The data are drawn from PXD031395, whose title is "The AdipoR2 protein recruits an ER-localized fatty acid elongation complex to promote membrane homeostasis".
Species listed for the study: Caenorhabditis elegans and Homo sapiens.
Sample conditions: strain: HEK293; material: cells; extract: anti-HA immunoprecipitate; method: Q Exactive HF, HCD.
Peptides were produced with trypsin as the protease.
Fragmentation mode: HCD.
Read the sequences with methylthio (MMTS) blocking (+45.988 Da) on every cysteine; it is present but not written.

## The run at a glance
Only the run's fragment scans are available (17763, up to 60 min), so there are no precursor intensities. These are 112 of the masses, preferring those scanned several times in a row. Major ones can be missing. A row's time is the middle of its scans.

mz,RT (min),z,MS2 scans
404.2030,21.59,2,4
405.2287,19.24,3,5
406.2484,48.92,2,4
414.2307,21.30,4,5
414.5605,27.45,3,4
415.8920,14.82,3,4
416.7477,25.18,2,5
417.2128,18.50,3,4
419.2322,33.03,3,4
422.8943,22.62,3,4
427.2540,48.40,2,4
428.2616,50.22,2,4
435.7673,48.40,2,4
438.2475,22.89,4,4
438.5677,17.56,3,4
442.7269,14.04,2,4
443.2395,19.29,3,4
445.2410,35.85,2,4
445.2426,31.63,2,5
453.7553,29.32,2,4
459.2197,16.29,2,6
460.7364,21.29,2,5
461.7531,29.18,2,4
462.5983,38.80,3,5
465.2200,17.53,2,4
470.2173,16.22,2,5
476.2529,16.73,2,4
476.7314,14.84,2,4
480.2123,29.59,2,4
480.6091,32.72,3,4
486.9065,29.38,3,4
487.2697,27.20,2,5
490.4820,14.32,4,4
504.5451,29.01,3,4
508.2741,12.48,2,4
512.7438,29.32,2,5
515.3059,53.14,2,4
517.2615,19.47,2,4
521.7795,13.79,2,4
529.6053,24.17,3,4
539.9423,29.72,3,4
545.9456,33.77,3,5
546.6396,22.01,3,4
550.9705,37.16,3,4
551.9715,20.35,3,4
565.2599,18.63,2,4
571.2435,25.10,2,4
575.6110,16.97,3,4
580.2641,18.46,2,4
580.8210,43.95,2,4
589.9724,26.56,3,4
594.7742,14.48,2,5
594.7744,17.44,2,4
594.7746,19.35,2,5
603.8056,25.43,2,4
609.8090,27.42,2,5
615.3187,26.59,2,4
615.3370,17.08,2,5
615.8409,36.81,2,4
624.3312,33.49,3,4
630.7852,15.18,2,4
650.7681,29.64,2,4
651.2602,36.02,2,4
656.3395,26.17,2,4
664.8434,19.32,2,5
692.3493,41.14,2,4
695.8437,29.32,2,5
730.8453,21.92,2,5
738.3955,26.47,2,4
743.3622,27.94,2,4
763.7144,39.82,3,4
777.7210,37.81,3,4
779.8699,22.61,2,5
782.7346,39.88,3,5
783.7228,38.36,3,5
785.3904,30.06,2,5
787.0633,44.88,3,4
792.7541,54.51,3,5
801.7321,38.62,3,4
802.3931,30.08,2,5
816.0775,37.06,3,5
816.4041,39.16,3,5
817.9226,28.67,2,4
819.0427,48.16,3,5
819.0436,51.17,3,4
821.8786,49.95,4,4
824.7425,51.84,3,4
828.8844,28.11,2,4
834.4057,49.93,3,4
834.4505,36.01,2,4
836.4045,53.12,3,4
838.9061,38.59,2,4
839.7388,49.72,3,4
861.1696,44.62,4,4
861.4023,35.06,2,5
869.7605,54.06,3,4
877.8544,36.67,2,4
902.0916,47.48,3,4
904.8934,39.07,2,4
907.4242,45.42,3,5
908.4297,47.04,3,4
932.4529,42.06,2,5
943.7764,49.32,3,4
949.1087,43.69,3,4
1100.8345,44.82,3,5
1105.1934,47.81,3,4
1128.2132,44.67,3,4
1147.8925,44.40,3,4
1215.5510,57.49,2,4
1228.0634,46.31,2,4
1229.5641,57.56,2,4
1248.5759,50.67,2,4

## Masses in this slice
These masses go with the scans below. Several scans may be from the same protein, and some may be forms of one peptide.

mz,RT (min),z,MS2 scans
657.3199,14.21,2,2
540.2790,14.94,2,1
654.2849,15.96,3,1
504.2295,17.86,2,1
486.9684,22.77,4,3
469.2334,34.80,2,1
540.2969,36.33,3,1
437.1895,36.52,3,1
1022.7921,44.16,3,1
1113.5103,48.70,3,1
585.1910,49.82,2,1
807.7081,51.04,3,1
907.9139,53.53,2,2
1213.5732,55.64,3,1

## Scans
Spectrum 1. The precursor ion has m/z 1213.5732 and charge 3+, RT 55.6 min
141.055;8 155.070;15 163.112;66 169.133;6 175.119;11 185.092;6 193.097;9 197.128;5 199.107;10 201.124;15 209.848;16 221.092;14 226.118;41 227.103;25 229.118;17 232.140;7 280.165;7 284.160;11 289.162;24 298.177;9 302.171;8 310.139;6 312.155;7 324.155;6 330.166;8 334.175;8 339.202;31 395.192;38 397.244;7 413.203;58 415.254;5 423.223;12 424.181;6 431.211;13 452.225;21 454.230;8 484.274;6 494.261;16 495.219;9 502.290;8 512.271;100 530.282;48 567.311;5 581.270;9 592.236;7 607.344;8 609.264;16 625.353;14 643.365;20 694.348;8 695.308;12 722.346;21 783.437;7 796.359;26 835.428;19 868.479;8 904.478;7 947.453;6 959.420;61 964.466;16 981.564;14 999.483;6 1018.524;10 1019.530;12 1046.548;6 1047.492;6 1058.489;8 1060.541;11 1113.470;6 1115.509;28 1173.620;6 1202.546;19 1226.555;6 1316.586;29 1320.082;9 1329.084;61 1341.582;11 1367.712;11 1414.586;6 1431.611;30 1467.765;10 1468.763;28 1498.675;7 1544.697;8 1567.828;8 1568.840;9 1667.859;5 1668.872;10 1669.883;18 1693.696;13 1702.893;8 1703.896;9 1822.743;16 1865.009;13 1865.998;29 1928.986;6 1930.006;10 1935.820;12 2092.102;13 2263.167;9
Suggested sequence: DITTVIPQIPPDNANIIECIDNSGVYTNEYGGR isolated at M+1, fairly confident; alternatively DITTVIPQIPPDN(+0.98)ANIIECIDNSGVYTNEYGGR, doubtful; alternatively DITTVIPQIPPDNAN(+0.98)IIECIDNSGVYTNEYGGR, doubtful
Either deamidation, or the instrument picked a heavier isotope.
Source protein: Desmoglein-1 (DSG1, Q02413), a common contaminant
Peak annotations for the first candidate: y1 +R at 175.12 | y2 +G at 232.14 | y3 +G at 289.16 | y4 +Y at 452.23 | y5 +E at 581.27 | y6 +N at 695.31 | y7 +T at 796.36 | y8 +Y at 959.42 | y9 +V at 1058.49 | y10 +G at 1115.51 | y11 +S at 1202.55 | y12 +N at 1316.59 | y13 +D at 1431.61 | y14 +I at 1544.70 | y15 +C at 1693.70 | y16 +E at 1822.74 | y17 +I at 1935.82 | y24++ at 1329.08 | b2 +DI at 229.12 | b3 +T at 330.17 | b4 +T at 431.21 | b5 +V at 530.28 | b6 +I at 643.37 | b8 +PQ at 868.48 | b9 +I at 981.56 | b16 at 1702.89 | y13-NH3 at 1414.59 | y24-H2O++ at 1320.08 | b3-H2O at 312.16 | b4-H2O at 413.20 | b5-H2O at 512.27 | b6-H2O at 625.35 | a2 at 201.12 | a3 at 302.17 | a5 at 502.29 | internal YG-CO at 193.10 | internal YG at 221.09 | internal PQ at 226.12 | internal PPD at 310.14 | internal IPQ at 339.20 | internal ITTV at 415.25 | internal IPPD at 423.22 | internal PPDN at 424.18 | internal PPDNA at 495.22 | internal PPDNAN at 609.26 | b16 M+1 at 1703.90

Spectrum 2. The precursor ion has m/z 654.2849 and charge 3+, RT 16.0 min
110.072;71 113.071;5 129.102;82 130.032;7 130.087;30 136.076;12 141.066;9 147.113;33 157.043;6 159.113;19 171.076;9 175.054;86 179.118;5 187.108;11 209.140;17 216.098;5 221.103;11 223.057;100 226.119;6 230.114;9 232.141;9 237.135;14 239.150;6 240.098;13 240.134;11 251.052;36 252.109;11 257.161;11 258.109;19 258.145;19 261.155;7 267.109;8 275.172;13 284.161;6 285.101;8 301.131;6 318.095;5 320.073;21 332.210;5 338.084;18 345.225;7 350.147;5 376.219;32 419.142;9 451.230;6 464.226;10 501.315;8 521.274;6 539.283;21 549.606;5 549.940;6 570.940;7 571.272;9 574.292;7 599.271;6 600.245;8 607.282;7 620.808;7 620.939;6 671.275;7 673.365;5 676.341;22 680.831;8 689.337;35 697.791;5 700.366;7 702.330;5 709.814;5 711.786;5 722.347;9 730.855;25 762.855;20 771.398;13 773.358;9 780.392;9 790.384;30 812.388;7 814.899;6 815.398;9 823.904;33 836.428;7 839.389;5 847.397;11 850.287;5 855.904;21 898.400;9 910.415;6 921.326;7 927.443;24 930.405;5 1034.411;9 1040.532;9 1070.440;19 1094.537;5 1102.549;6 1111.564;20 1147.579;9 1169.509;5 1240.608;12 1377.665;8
Suggested sequence: TCSVM(+15.99)HEALHNHYTQK, confident
Peak annotations: y1 +K at 147.11 | y2 +Q at 275.17 | y3 +T at 376.22 | y4 +Y at 539.28 | y5 +H at 676.34 | y6 +N at 790.38 | y7 +H at 927.44 | y7++ at 464.23 | y8 +L at 1040.53 | y9 +A at 1111.56 | y10 +E at 1240.61 | y10++ at 620.81 | y11 +H at 1377.67 | y11++ at 689.34 | y12++ +M(+15.99) at 762.86 | y13++ +V at 812.39 | y14++ +S at 855.90 | y14+++ at 570.94 | y15++ +C at 930.41 | b2 +TC at 251.05 | b3 +S at 338.08 | b7 at 850.29 | b8 +A at 921.33 | b9 +L at 1034.41 | b12++ +HNH at 711.79 | y1-H2O at 129.10 | y1-NH3 at 130.09 | y2-H2O at 257.16 | y2-NH3 at 258.15 | y4-H2O at 521.27 | y6-NH3 at 773.36 | y7-NH3 at 910.42 | y9-NH3 at 1094.54 | y12-CH4SO++ at 730.86 | y13-CH4SO++ at 780.39 | y14-CH4SO++ at 823.90 | y14-NH3++ at 847.40 | y15-CH4SO++ at 898.40 | b3-H2O at 320.07 | b4-H2O at 419.14 | a2 at 223.06 | internal SV-CO at 159.11 | internal SV at 187.11 | internal TQ at 230.11 | internal HN at 252.11 | internal HE at 267.11 | internal M(+15.99)H at 285.10 | internal HY at 301.13 | internal HEAL at 451.23 | H immonium at 110.07 | Y immonium at 136.08 | y14+++ M+1 at 571.27

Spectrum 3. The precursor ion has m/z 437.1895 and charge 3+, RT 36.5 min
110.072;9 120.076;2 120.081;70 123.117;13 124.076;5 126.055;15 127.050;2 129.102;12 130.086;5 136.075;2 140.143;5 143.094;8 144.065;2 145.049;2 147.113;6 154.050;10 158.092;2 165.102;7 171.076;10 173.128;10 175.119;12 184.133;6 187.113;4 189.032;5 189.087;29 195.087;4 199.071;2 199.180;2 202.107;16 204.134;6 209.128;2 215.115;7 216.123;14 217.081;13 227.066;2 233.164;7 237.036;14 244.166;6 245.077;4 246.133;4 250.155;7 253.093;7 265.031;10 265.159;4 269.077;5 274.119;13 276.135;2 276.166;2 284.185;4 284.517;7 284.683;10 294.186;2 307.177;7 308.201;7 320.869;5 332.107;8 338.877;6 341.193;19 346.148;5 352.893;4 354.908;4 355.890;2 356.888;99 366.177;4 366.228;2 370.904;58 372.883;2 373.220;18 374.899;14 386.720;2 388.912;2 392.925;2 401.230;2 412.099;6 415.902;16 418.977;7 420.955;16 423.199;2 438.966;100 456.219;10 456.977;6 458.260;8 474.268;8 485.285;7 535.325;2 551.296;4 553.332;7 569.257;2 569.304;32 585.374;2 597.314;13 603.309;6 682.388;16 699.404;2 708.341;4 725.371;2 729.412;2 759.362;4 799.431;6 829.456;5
Suggested sequence: SEDCFILDHGK, confident
Source protein: Gelsolin (GSN, P06396)
Peak annotations: y1 +K at 147.11 | y2 +G at 204.13 | y3 +H at 341.19 | y4 +D at 456.22 | y5 +L at 569.30 | y6 +I at 682.39 | y7 +F at 829.46 | b2 +SE at 217.08 | b3 +D at 332.11 | y1-H2O at 129.10 | y1-NH3 at 130.09 | y5-H2O at 551.30 | b2-H2O at 199.07 | a2 at 189.09 | internal LDH at 366.18 | internal DCF at 412.10 | internal LDHG at 423.20 | H immonium at 110.07 | F immonium at 120.08

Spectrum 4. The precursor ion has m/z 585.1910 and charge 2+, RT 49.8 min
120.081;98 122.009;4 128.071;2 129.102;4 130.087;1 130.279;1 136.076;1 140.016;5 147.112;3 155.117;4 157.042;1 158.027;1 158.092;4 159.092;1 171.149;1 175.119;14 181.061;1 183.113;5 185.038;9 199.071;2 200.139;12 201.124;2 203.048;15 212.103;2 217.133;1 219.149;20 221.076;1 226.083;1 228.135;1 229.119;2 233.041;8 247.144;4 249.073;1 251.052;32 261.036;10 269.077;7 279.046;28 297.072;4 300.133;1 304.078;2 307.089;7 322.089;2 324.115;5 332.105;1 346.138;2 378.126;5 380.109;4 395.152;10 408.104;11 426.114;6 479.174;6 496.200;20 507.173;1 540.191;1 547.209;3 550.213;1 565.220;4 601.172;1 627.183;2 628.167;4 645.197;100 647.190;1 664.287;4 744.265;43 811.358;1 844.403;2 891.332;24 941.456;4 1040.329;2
Suggested sequence: ECFVCTACR, confident
Source protein: Four and a half LIM domains protein 2 (FHL2, Q14192)
Peak annotations: y1 +R at 175.12 | y2 +C at 324.12 | y3 +A at 395.15 | y4 +T at 496.20 | y5 +C at 645.20 | y6 +V at 744.27 | y7 +F at 891.33 | y8 +C at 1040.33 | b2 +EC at 279.05 | b3 +F at 426.11 | y1-NH3 at 158.09 | y2-NH3 at 307.09 | y3-NH3 at 378.13 | y4-NH3 at 479.17 | y5-H2O at 627.18 | y5-NH3 at 628.17 | b2-H2O at 261.04 | b3-H2O at 408.10 | b4-H2O at 507.17 | a2 at 251.05 | internal FV-CO at 219.15 | internal VC-CO at 221.08 | internal FV at 247.14 | internal VC at 249.07 | internal CF-CO at 269.08 | internal CF at 297.07 | internal CTA-H2O at 304.08 | internal CTA at 322.09 | F immonium at 120.08

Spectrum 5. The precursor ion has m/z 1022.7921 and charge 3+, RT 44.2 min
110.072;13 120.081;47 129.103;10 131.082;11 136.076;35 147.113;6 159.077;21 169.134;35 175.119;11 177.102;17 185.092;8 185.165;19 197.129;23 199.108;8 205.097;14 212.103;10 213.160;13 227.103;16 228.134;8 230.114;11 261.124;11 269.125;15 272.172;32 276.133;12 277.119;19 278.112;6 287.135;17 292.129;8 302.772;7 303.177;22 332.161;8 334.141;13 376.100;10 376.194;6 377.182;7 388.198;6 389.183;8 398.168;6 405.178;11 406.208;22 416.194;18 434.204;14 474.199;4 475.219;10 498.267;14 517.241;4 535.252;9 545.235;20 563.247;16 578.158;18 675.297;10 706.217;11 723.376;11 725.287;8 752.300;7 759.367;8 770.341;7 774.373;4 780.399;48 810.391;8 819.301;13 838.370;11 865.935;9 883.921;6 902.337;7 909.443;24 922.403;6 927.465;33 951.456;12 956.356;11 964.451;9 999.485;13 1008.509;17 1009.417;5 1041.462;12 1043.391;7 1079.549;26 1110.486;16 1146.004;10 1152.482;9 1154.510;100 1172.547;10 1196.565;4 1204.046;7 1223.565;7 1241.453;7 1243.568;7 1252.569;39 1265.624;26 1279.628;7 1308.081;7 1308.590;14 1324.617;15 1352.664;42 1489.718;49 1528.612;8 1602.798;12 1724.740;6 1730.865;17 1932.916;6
Suggested sequence: SAAGFEPVPECSDGAIHSWAVEGPQPEPR, confident
Source protein: Desmoglein-1 (DSG1, Q02413), a common contaminant
Peak annotations: y1 +R at 175.12 | y2 +P at 272.17 | y4 +PE at 498.27 | y6 +PQ at 723.38 | y7 +G at 780.40 | y8 +E at 909.44 | y9 +V at 1008.51 | y10 +A at 1079.55 | y11 +W at 1265.62 | y12 +S at 1352.66 | y13 +H at 1489.72 | y14 +I at 1602.80 | y16 +GA at 1730.87 | y16++ at 865.94 | y18 +SD at 1932.92 | y19++ +C at 1041.46 | y21++ +PE at 1154.51 | y22++ +V at 1204.05 | y23++ +P at 1252.57 | b2 +SA at 159.08 | b3 +A at 230.11 | b4 +G at 287.14 | b5 +F at 434.20 | b6 +E at 563.25 | b8 +PV at 759.37 | y21-NH3++ at 1146.00 | y23-H2O++ at 1243.57 | y24-H2O++ at 1308.08 | y24-NH3++ at 1308.59 | b3-H2O at 212.10 | b4-H2O at 269.13 | b5-H2O at 416.19 | b6-H2O at 545.24 | a2 at 131.08 | a5 at 406.21 | a6 at 535.25 | internal PV-CO at 169.13 | internal GF-CO at 177.10 | internal PV at 197.13 | internal EP-CO at 199.11 | internal GF at 205.10 | internal EP at 227.10 | internal AGF at 276.13 | internal FE at 277.12 | internal GFE at 334.14 | internal PEC at 376.10 | internal AGFE at 405.18 | internal PECSD at 578.16 | H immonium at 110.07 | F immonium at 120.08

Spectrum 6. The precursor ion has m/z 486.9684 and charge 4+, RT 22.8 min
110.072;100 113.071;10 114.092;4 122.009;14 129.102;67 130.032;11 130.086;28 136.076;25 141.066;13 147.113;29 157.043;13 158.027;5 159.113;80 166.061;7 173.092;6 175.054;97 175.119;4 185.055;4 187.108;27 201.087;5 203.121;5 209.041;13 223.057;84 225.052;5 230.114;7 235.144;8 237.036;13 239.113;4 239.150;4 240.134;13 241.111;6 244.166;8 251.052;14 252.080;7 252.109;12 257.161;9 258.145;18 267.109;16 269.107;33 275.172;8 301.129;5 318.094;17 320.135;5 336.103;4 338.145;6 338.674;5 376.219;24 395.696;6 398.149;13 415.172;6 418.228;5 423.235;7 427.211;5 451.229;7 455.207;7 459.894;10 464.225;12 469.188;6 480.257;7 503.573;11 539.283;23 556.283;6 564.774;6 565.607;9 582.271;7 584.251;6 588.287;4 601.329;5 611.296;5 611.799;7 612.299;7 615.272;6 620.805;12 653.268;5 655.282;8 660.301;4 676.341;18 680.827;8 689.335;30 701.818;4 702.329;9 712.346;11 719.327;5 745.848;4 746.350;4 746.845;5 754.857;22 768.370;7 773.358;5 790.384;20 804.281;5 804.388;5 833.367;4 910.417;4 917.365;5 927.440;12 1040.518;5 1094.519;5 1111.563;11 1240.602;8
Against scan 2, the neutral mass is about 15.99 Da lighter. The peaks in common include scan 2's y6, y7, y7++, y8, y9, y10, y10++ and y11++. Shifted by that mass, divided by the ion's charge: scan 2's y12++ to 754.86, y13++ to 804.39, y14+++ to 565.61.
Suggested sequence: TCSVMHEALHNHYTQK, confident
Peak annotations: y1 +K at 147.11 | y2 +Q at 275.17 | y3 +T at 376.22 | y4 +Y at 539.28 | y5 +H at 676.34 | y5++ at 338.67 | y6 +N at 790.38 | y6++ at 395.70 | y7 +H at 927.44 | y7++ at 464.23 | y8 +L at 1040.52 | y9 +A at 1111.56 | y9++ at 556.28 | y10 +E at 1240.60 | y10++ at 620.81 | y11++ +H at 689.34 | y11+++ at 459.89 | y12++ +M at 754.86 | y12+++ at 503.57 | y13++ +V at 804.39 | y14+++ +S at 565.61 | y15+++ +C at 615.27 | b2 +TC at 251.05 | y1-H2O at 129.10 | y1-NH3 at 130.09 | y2-H2O at 257.16 | y2-NH3 at 258.15 | y6-NH3 at 773.36 | y7-NH3 at 910.42 | y10-H2O++ at 611.80 | y10-NH3++ at 612.30 | y11-NH3++ at 680.83 | y12-H2O++ at 745.85 | y12-NH3++ at 746.35 | a2 at 223.06 | internal SV-CO at 159.11 | internal EA-CO at 173.09 | internal SV at 187.11 | internal EA at 201.09 | internal CS-CO at 209.04 | internal TQ at 230.11 | internal CS at 237.04 | internal HE-CO at 239.11 | internal MH-CO at 241.11 | internal HN at 252.11 | internal HE at 267.11 | internal MH at 269.11 | internal HY at 301.13 | internal CSV-H2O at 318.09 | internal HEA-H2O at 320.14 | internal CSV at 336.10 | internal HEA at 338.15 | internal MHE at 398.15 | internal NHY at 415.17 | internal HEAL at 451.23 | internal SVMH at 455.21 | internal MHEA at 469.19 | H immonium at 110.07 | Y immonium at 136.08 | y12-NH3++ M+1 at 746.85

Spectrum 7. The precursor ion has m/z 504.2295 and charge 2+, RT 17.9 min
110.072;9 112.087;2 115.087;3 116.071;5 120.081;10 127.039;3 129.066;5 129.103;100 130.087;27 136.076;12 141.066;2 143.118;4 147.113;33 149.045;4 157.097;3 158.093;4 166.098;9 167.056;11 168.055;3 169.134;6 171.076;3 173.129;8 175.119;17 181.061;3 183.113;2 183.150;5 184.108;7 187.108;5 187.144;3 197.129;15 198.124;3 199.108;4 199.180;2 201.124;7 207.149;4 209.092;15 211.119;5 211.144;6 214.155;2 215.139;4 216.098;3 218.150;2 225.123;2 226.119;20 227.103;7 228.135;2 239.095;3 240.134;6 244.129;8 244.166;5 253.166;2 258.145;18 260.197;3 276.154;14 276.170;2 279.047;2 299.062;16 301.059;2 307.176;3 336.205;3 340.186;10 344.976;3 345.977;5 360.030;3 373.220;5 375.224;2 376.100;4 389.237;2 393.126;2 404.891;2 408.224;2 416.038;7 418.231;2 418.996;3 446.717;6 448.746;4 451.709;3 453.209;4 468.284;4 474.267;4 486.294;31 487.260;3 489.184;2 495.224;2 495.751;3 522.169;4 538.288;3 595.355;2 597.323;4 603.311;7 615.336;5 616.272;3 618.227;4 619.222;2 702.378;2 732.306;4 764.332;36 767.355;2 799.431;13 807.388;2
Suggested sequence: DKCEPLEK, confident
Source protein: Alpha-1-acid glycoprotein 2 (ORM2, P19652) (or a close relative)
Peak annotations: y1 +K at 147.11 | y2 +E at 276.15 | y3 +L at 389.24 | y4 +P at 486.29 | y5 +E at 615.34 | y6 +C at 764.33 | y7++ +K at 446.72 | b2 +DK at 244.13 | b3 +C at 393.13 | b4 +E at 522.17 | b5 +P at 619.22 | b6 +L at 732.31 | y1-H2O at 129.10 | y1-NH3 at 130.09 | y2-H2O at 258.15 | y4-H2O at 468.28 | y5-H2O at 597.32 | b2-H2O at 226.12 | b2-NH3 at 227.10 | b3-NH3 at 376.10 | prec-H2O++ at 495.22 | internal EPL at 340.19 | internal CEPL at 489.18

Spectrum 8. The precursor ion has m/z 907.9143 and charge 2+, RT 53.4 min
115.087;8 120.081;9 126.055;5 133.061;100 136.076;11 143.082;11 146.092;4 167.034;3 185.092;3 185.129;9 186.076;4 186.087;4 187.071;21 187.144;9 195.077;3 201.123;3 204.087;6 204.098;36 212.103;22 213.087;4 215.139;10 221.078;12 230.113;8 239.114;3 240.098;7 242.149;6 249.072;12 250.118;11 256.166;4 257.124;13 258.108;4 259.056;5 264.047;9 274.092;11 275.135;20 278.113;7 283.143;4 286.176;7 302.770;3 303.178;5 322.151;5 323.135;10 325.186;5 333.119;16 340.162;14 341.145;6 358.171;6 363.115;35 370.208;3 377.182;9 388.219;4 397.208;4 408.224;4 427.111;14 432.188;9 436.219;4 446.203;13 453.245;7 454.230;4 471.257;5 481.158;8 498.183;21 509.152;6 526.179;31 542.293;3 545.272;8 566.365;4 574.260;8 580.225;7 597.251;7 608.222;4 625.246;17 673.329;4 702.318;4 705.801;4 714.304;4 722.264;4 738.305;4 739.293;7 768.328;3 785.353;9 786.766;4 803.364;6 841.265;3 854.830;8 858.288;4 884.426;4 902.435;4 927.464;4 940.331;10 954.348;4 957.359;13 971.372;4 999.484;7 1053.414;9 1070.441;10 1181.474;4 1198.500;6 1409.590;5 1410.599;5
Suggested sequence: VCNYVNW(+31.99)IQQTIAAN, fairly confident
Source protein: Trypsin (P00761, Sus scrofa), a common contaminant
Peak annotations: y1 +N at 133.06 | y2 +A at 204.10 | y3 +A at 275.14 | y4 +I at 388.22 | b2 +VC at 249.07 | b3 +N at 363.12 | b4 +Y at 526.18 | b5 +V at 625.25 | b6 +N at 739.29 | b7 +W(+31.99) at 957.36 | b8 +I at 1070.44 | b9 +Q at 1198.50 | y2-H2O at 186.09 | y2-NH3 at 187.07 | y3-H2O at 257.12 | y3-NH3 at 258.11 | y4-H2O at 370.21 | y5-H2O at 471.26 | b4-NH3 at 509.15 | b5-NH3 at 608.22 | b6-NH3 at 722.26 | b7-NH3 at 940.33 | b8-NH3 at 1053.41 | b9-NH3 at 1181.47 | b11-H2O at 1409.59 | a2 at 221.08 | a4 at 498.18 | a5 at 597.25 | internal AA-CO at 115.09 | internal AA at 143.08 | internal IA at 185.13 | internal TI-CO at 187.14 | internal QT-H2O at 212.10 | internal TI at 215.14 | internal QT at 230.11 | internal IQ at 242.15 | internal NY-CO at 250.12 | internal IAA at 256.17 | internal CN at 264.05 | internal NY at 278.11 | internal TIA at 286.18 | internal NW(+31.99) at 333.12 | internal QQT-H2O at 340.16 | internal QQT at 358.17 | internal NYV at 377.18 | internal CNY at 427.11 | internal VNW(+31.99) at 432.19 | internal NW(+31.99)I at 446.20 | internal VNW(+31.99)I at 545.27 | internal NW(+31.99)IQ at 574.26 | Y immonium at 136.08 | b11-H2O M+1 at 1410.60

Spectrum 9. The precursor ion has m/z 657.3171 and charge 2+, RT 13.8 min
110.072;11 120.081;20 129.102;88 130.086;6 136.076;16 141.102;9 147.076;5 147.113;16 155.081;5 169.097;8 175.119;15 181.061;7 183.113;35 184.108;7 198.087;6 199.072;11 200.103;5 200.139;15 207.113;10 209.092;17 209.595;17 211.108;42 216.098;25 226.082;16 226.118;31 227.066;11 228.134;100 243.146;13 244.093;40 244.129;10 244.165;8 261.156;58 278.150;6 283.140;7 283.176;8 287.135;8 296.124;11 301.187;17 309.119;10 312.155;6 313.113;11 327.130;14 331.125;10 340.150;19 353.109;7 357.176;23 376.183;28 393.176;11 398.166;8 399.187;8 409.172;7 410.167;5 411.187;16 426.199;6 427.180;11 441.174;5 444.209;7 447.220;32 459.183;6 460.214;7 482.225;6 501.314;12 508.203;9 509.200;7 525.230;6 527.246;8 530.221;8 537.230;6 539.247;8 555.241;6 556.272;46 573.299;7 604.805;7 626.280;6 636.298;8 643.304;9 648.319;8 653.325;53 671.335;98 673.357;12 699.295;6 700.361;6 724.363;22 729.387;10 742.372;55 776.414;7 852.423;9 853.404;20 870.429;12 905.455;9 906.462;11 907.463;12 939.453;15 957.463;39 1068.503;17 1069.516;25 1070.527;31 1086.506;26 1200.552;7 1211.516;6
Suggested sequence: (+27.99)-ASGSKPSPSPENK, leaning
Source protein: Matrix-remodeling-associated protein 5 (MXRA5, Q9NR99), if the peptide is right
Peak annotations: y1 +K at 147.11 | y2 +N at 261.16 | y6 at 671.34 | b3 +(+27.99)-ASG at 244.09 | b4 +S at 331.13 | b6 +KP at 556.27 | b7 +S at 643.30 | b11++ at 527.25 | y1-H2O at 129.10 | y1-NH3 at 130.09 | y2-H2O at 243.15 | y2-NH3 at 244.13 | y6-H2O at 653.33 | b3-H2O at 226.08 | b4-H2O at 313.11 | b6-NH3 at 539.25 | b7-NH3 at 626.28 | a3 at 216.10 | prec-H2O++ at 648.32 | internal PSPE at 411.19 | internal PSPEN at 525.23

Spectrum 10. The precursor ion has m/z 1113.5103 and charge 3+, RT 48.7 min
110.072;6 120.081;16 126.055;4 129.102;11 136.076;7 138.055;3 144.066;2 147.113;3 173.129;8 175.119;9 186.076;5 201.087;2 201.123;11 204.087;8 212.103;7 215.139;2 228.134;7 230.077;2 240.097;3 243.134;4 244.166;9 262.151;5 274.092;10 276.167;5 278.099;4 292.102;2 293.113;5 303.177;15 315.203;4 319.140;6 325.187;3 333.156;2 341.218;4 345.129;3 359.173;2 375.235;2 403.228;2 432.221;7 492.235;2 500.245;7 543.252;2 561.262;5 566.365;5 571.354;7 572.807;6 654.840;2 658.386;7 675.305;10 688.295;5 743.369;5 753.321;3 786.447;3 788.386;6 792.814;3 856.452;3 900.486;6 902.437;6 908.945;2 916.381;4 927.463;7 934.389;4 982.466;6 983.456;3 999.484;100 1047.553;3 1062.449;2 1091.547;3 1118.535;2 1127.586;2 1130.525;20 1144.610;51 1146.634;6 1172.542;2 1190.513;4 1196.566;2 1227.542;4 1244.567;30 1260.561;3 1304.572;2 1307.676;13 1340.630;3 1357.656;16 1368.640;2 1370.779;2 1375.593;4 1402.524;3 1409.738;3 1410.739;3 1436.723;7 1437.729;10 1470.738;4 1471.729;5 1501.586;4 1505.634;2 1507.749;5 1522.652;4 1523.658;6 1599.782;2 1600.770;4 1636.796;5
Suggested sequence: CKPEDTACM(+15.99)TTLVTVEAEYPFNQSPVVTR isolated at M+1, fairly confident
Source protein: Secreted Ly-6/uPAR-related protein 1 (SLURP1, P55000)
Peak annotations: y1 +R at 175.12 | y2 +T at 276.17 | y3 +V at 375.24 | y5 +PV at 571.35 | y6 +S at 658.39 | y7 +Q at 786.45 | y8 +N at 900.49 | y9 +F at 1047.55 | y10 +P at 1144.61 | y10++ at 572.81 | y11 +Y at 1307.68 | y12 +E at 1436.72 | y13 +A at 1507.75 | y14 +E at 1636.80 | b2 +CK at 278.10 | b12 at 1402.52 | b13 +V at 1501.59 | y10-NH3 at 1127.59 | b14-H2O++ at 792.81 | b27-H2O++ at 1522.65 | internal PFN at 359.17 | F immonium at 120.08 | Y immonium at 136.08 | y12 M+1 at 1437.73

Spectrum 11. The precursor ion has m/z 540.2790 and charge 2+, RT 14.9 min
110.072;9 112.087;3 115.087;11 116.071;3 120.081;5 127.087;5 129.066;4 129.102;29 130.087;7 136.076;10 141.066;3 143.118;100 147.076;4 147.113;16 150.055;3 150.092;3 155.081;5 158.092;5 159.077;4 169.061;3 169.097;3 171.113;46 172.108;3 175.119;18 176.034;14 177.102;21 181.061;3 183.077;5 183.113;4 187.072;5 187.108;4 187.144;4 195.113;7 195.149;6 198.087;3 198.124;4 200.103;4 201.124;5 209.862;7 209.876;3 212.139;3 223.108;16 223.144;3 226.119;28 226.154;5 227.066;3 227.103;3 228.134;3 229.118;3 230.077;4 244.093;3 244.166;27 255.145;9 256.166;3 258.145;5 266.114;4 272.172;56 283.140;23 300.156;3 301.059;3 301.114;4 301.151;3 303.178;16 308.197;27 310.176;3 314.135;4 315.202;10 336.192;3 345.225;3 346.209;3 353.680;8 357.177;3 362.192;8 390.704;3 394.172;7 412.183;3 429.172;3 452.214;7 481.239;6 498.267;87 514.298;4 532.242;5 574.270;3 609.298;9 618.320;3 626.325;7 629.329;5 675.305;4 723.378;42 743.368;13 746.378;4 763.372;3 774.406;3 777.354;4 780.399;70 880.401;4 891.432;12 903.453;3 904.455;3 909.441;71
Relative to scan 5, this peptide measures about 1986.81 Da lighter. The peaks in common include scan 5's y1, y2, y4, y6, y7 and y8.
Suggested sequence: AVEGPQPEPR, confident
Source protein: Desmoglein-1 (DSG1, Q02413), a common contaminant
Peak annotations: y1 +R at 175.12 | y2 +P at 272.17 | y4 +PE at 498.27 | y5 +Q at 626.33 | y6 +P at 723.38 | y6++ at 362.19 | y7 +G at 780.40 | y7++ at 390.70 | y8 +E at 909.44 | b2 +AV at 171.11 | b3 +E at 300.16 | b4 +G at 357.18 | y1-NH3 at 158.09 | y2-NH3 at 255.15 | y4-NH3 at 481.24 | y5-NH3 at 609.30 | y6-NH3++ at 353.68 | y7-NH3 at 763.37 | y8-H2O at 891.43 | a2 at 143.12 | internal GP-CO at 127.09 | internal GP at 155.08 | internal EG-CO at 159.08 | internal EG-H2O at 169.06 | internal EG at 187.07 | internal PQ-CO at 198.12 | internal VE-CO at 201.12 | internal PQ at 226.12 | internal PE at 227.10 | internal VE at 229.12 | internal GPQ at 283.14 | internal EGPQ at 412.18 | internal PQPE at 452.21 | R-NH3 immonium at 112.09

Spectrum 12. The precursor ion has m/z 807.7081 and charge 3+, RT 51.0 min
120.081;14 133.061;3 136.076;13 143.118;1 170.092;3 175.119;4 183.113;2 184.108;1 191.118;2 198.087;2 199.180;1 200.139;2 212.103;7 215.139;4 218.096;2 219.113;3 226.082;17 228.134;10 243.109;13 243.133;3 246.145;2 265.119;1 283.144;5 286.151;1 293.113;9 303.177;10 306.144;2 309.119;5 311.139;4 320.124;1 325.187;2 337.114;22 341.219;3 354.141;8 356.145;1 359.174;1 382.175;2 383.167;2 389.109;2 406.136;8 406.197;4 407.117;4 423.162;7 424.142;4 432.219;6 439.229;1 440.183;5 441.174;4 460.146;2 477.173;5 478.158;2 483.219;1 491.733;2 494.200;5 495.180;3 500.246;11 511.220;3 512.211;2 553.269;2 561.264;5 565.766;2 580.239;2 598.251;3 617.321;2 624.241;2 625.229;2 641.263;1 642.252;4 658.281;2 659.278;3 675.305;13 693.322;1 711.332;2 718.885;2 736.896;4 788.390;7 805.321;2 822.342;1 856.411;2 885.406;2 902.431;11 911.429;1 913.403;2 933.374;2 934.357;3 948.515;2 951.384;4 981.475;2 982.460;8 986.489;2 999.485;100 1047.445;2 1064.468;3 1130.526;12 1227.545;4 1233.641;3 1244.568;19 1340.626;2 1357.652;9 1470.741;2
Suggested sequence: not identified

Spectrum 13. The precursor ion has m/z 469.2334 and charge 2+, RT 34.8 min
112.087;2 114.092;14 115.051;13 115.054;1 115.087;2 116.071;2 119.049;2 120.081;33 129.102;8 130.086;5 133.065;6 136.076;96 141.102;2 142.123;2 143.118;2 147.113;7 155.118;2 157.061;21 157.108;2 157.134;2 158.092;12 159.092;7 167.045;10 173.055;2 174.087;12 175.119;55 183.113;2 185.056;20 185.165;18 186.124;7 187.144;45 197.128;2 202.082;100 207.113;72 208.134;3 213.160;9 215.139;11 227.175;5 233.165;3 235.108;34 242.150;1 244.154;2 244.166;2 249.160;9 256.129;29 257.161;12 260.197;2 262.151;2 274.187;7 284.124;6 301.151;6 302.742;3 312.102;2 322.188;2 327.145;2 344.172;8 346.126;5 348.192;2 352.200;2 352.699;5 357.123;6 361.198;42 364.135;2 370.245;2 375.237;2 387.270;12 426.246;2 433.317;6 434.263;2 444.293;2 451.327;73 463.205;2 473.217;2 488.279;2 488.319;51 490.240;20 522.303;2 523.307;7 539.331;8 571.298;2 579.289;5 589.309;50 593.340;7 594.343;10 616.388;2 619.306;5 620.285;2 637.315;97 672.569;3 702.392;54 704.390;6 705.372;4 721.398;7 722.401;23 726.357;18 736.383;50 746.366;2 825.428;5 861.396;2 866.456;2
Suggested sequence: SNVCTLVR, confident
Source protein: Neutrophil elastase (ELANE, P08246)
Peak annotations: y1 +R at 175.12 | y2 +V at 274.19 | y3 +L at 387.27 | y4 +T at 488.32 | y5 +C at 637.32 | y6 +V at 736.38 | b2 +SN at 202.08 | b3 +V at 301.15 | y1-H2O at 157.11 | y1-NH3 at 158.09 | y2-NH3 at 257.16 | y3-NH3 at 370.25 | y5-H2O at 619.31 | y5-NH3 at 620.29 | b2-NH3 at 185.06 | b3-NH3 at 284.12 | a2 at 174.09 | internal CTL-H2O at 346.13 | internal CTL at 364.14 | internal VCTL at 463.21 | R-NH3 immonium at 112.09

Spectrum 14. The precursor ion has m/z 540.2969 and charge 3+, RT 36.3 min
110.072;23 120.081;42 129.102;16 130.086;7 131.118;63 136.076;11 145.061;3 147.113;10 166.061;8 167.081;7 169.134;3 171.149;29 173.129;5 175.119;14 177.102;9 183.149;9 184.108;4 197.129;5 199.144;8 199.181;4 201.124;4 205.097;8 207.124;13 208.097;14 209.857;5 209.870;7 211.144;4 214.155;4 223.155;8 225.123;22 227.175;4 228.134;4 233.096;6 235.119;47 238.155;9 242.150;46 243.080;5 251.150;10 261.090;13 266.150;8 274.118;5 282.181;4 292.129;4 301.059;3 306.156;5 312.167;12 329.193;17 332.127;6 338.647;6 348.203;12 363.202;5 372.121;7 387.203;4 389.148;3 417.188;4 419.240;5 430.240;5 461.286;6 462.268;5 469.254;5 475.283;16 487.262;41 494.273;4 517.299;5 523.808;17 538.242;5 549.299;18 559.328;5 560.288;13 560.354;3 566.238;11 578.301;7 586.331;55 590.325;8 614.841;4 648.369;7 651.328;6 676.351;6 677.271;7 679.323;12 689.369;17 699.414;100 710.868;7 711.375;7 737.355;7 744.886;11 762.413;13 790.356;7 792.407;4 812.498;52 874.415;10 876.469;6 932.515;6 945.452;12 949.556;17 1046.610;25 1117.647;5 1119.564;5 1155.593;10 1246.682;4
Suggested sequence: LQMEAPHIIVGTPGR, confident
Source protein: Eukaryotic initiation factor 4A-I (EIF4A1, P60842)
Peak annotations: y1 +R at 175.12 | y3 +PG at 329.19 | y4 +T at 430.24 | y5 +G at 487.26 | y6 +V at 586.33 | y7 +I at 699.41 | y8 +I at 812.50 | y9 +H at 949.56 | y9++ at 475.28 | y10 +P at 1046.61 | y10++ at 523.81 | y11 +A at 1117.65 | y11++ at 559.33 | y12 +E at 1246.68 | y13++ +M at 689.37 | b2 +LQ at 242.15 | y3-NH3 at 312.17 | y5-H2O at 469.25 | y12-H2O++ at 614.84 | y14-NH3++ at 744.89 | b2-NH3 at 225.12 | b7-NH3 at 790.36 | a2 at 214.16 | internal II-CO at 199.18 | internal PH-CO at 207.12 | internal HI-CO at 223.16 | internal II at 227.18 | internal ME-CO at 233.10 | internal PH at 235.12 | internal ME-H2O at 243.08 | internal HI at 251.15 | internal ME at 261.09 | internal APH at 306.16 | internal MEA at 332.13 | internal PHI at 348.20 | internal QME at 389.15 | internal APHI at 419.24 | internal PHII at 461.29 | internal PHIIV at 560.35 | H immonium at 110.07

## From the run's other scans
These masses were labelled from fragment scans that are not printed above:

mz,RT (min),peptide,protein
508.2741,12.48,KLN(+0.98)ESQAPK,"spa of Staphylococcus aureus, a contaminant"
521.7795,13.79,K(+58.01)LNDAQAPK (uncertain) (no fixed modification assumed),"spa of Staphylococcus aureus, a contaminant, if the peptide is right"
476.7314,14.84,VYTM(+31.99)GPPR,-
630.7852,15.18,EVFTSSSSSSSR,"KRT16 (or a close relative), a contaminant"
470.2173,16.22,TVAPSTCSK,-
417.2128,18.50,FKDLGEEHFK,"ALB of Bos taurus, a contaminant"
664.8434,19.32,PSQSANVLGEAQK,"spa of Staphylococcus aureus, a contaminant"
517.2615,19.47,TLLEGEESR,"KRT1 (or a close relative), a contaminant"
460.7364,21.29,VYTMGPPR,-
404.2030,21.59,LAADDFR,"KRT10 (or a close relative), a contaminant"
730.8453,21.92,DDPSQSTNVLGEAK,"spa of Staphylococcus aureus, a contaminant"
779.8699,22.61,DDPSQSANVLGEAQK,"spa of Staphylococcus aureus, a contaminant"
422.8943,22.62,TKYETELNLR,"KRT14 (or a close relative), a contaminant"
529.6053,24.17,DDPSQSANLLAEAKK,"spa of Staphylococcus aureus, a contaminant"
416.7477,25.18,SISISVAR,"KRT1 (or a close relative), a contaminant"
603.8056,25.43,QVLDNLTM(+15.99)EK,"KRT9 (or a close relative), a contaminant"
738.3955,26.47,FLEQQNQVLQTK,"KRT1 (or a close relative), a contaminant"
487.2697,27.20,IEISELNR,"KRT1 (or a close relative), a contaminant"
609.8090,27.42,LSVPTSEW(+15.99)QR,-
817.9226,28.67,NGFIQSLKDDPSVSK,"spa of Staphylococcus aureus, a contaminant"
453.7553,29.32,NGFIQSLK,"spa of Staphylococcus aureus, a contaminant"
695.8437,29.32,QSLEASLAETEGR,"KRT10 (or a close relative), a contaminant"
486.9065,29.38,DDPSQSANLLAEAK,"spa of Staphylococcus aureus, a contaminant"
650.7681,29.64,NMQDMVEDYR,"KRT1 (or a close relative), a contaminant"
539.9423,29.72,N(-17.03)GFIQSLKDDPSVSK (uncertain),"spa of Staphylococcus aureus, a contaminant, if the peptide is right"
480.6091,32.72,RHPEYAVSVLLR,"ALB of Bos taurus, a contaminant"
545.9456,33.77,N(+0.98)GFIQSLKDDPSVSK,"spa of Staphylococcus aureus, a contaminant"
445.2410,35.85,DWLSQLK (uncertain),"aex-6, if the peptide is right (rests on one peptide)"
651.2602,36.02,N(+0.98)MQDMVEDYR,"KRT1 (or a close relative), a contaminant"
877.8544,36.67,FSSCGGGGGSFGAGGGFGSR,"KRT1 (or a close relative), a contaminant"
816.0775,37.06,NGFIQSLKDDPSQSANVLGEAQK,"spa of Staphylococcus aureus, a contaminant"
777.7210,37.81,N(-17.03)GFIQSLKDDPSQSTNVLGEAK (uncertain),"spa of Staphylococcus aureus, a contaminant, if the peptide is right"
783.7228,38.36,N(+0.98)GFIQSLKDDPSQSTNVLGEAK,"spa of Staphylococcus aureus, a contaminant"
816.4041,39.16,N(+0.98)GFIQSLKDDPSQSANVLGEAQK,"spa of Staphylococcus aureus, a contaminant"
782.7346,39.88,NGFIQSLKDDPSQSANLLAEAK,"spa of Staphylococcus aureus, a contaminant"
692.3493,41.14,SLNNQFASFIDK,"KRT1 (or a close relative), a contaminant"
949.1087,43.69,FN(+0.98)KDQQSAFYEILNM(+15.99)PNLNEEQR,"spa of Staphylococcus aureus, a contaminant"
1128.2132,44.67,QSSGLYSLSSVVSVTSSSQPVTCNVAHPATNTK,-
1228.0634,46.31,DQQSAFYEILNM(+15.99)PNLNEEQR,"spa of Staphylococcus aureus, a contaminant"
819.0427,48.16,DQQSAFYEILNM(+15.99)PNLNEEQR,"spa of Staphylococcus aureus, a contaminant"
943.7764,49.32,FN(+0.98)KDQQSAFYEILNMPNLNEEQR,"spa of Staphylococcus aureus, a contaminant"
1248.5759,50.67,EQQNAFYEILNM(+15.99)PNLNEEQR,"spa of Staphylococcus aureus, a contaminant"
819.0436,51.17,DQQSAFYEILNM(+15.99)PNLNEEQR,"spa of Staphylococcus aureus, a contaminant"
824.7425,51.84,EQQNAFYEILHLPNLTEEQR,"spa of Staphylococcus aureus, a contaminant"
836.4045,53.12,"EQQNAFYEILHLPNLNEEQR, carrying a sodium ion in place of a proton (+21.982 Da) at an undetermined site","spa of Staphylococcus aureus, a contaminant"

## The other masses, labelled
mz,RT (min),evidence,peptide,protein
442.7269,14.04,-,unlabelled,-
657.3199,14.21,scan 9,(+27.99)-ASGSKPSPSPENK (uncertain),"MXRA5, if the peptide is right"
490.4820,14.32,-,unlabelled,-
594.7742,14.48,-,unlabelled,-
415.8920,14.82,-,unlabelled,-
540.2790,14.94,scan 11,AVEGPQPEPR,"DSG1, a contaminant"
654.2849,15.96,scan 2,TCSVM(+15.99)HEALHNHYTQK,-
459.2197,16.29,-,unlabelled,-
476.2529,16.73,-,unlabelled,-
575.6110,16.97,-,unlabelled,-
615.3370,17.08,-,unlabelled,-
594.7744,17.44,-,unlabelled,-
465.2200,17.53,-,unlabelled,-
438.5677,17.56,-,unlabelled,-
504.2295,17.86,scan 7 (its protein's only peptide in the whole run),DKCEPLEK,ORM2 (or a close relative) (rests on one peptide)
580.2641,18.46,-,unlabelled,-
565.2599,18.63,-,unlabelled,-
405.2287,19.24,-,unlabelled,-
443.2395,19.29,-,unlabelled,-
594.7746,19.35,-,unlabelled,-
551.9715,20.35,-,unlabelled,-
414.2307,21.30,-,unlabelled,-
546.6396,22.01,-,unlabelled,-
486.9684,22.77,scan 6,TCSVMHEALHNHYTQK,-
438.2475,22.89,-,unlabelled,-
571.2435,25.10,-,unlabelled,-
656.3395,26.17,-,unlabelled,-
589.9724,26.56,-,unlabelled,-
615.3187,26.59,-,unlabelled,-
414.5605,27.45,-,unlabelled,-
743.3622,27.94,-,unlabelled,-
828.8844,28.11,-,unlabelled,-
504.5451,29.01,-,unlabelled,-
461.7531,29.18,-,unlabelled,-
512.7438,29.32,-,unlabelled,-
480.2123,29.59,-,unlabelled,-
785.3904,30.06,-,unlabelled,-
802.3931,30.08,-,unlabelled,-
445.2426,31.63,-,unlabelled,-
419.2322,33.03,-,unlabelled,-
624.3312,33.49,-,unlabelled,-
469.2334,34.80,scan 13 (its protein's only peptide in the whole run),SNVCTLVR,ELANE (rests on one peptide)
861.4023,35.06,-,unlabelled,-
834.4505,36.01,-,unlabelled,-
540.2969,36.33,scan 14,LQMEAPHIIVGTPGR,EIF4A1
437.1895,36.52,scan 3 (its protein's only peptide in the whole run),SEDCFILDHGK,GSN (rests on one peptide)
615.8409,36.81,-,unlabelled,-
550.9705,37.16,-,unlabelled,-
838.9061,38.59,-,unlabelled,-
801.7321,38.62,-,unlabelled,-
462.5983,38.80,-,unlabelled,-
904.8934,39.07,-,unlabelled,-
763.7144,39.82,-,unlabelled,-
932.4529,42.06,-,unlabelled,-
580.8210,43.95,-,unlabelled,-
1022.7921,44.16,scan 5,SAAGFEPVPECSDGAIHSWAVEGPQPEPR,"DSG1, a contaminant"
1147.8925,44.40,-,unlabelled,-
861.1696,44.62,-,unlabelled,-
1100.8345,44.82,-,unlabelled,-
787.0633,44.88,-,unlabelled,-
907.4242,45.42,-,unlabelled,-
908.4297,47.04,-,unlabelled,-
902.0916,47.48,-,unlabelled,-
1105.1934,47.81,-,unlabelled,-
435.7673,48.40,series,"probably an ethoxylated polymer, in a series 44.026 Da apart in neutral mass",-
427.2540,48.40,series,"probably an ethoxylated polymer, in a series 44.026 Da apart in neutral mass",-
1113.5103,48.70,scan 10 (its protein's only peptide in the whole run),CKPEDTACM(+15.99)TTLVTVEAEYPFNQSPVVTR isolated at M+1,SLURP1 (rests on one peptide)
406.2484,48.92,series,"probably an ethoxylated polymer, in a series 44.026 Da apart in neutral mass",-
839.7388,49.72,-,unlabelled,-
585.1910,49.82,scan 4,ECFVCTACR,FHL2
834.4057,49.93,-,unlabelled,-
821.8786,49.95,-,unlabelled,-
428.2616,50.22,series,"probably an ethoxylated polymer, in a series 44.026 Da apart in neutral mass",-
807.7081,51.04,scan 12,unlabelled,-
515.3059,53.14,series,"probably an ethoxylated polymer, in a series 44.026 Da apart in neutral mass",-
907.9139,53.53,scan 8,VCNYVNW(+31.99)IQQTIAAN,"Trypsin (P00761) of Sus scrofa, a contaminant"
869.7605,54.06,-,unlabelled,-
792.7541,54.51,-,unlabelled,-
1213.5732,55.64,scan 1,DITTVIPQIPPDNANIIECIDNSGVYTNEYGGR isolated at M+1,"DSG1, a contaminant"
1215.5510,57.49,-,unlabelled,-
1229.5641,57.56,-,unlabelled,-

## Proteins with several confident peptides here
- Scans 1, 5 and 11: 3 peptides of Desmoglein-1 (DSG1, Q02413), a common contaminant. These scans cover residues 579-640 of its 1049 residues.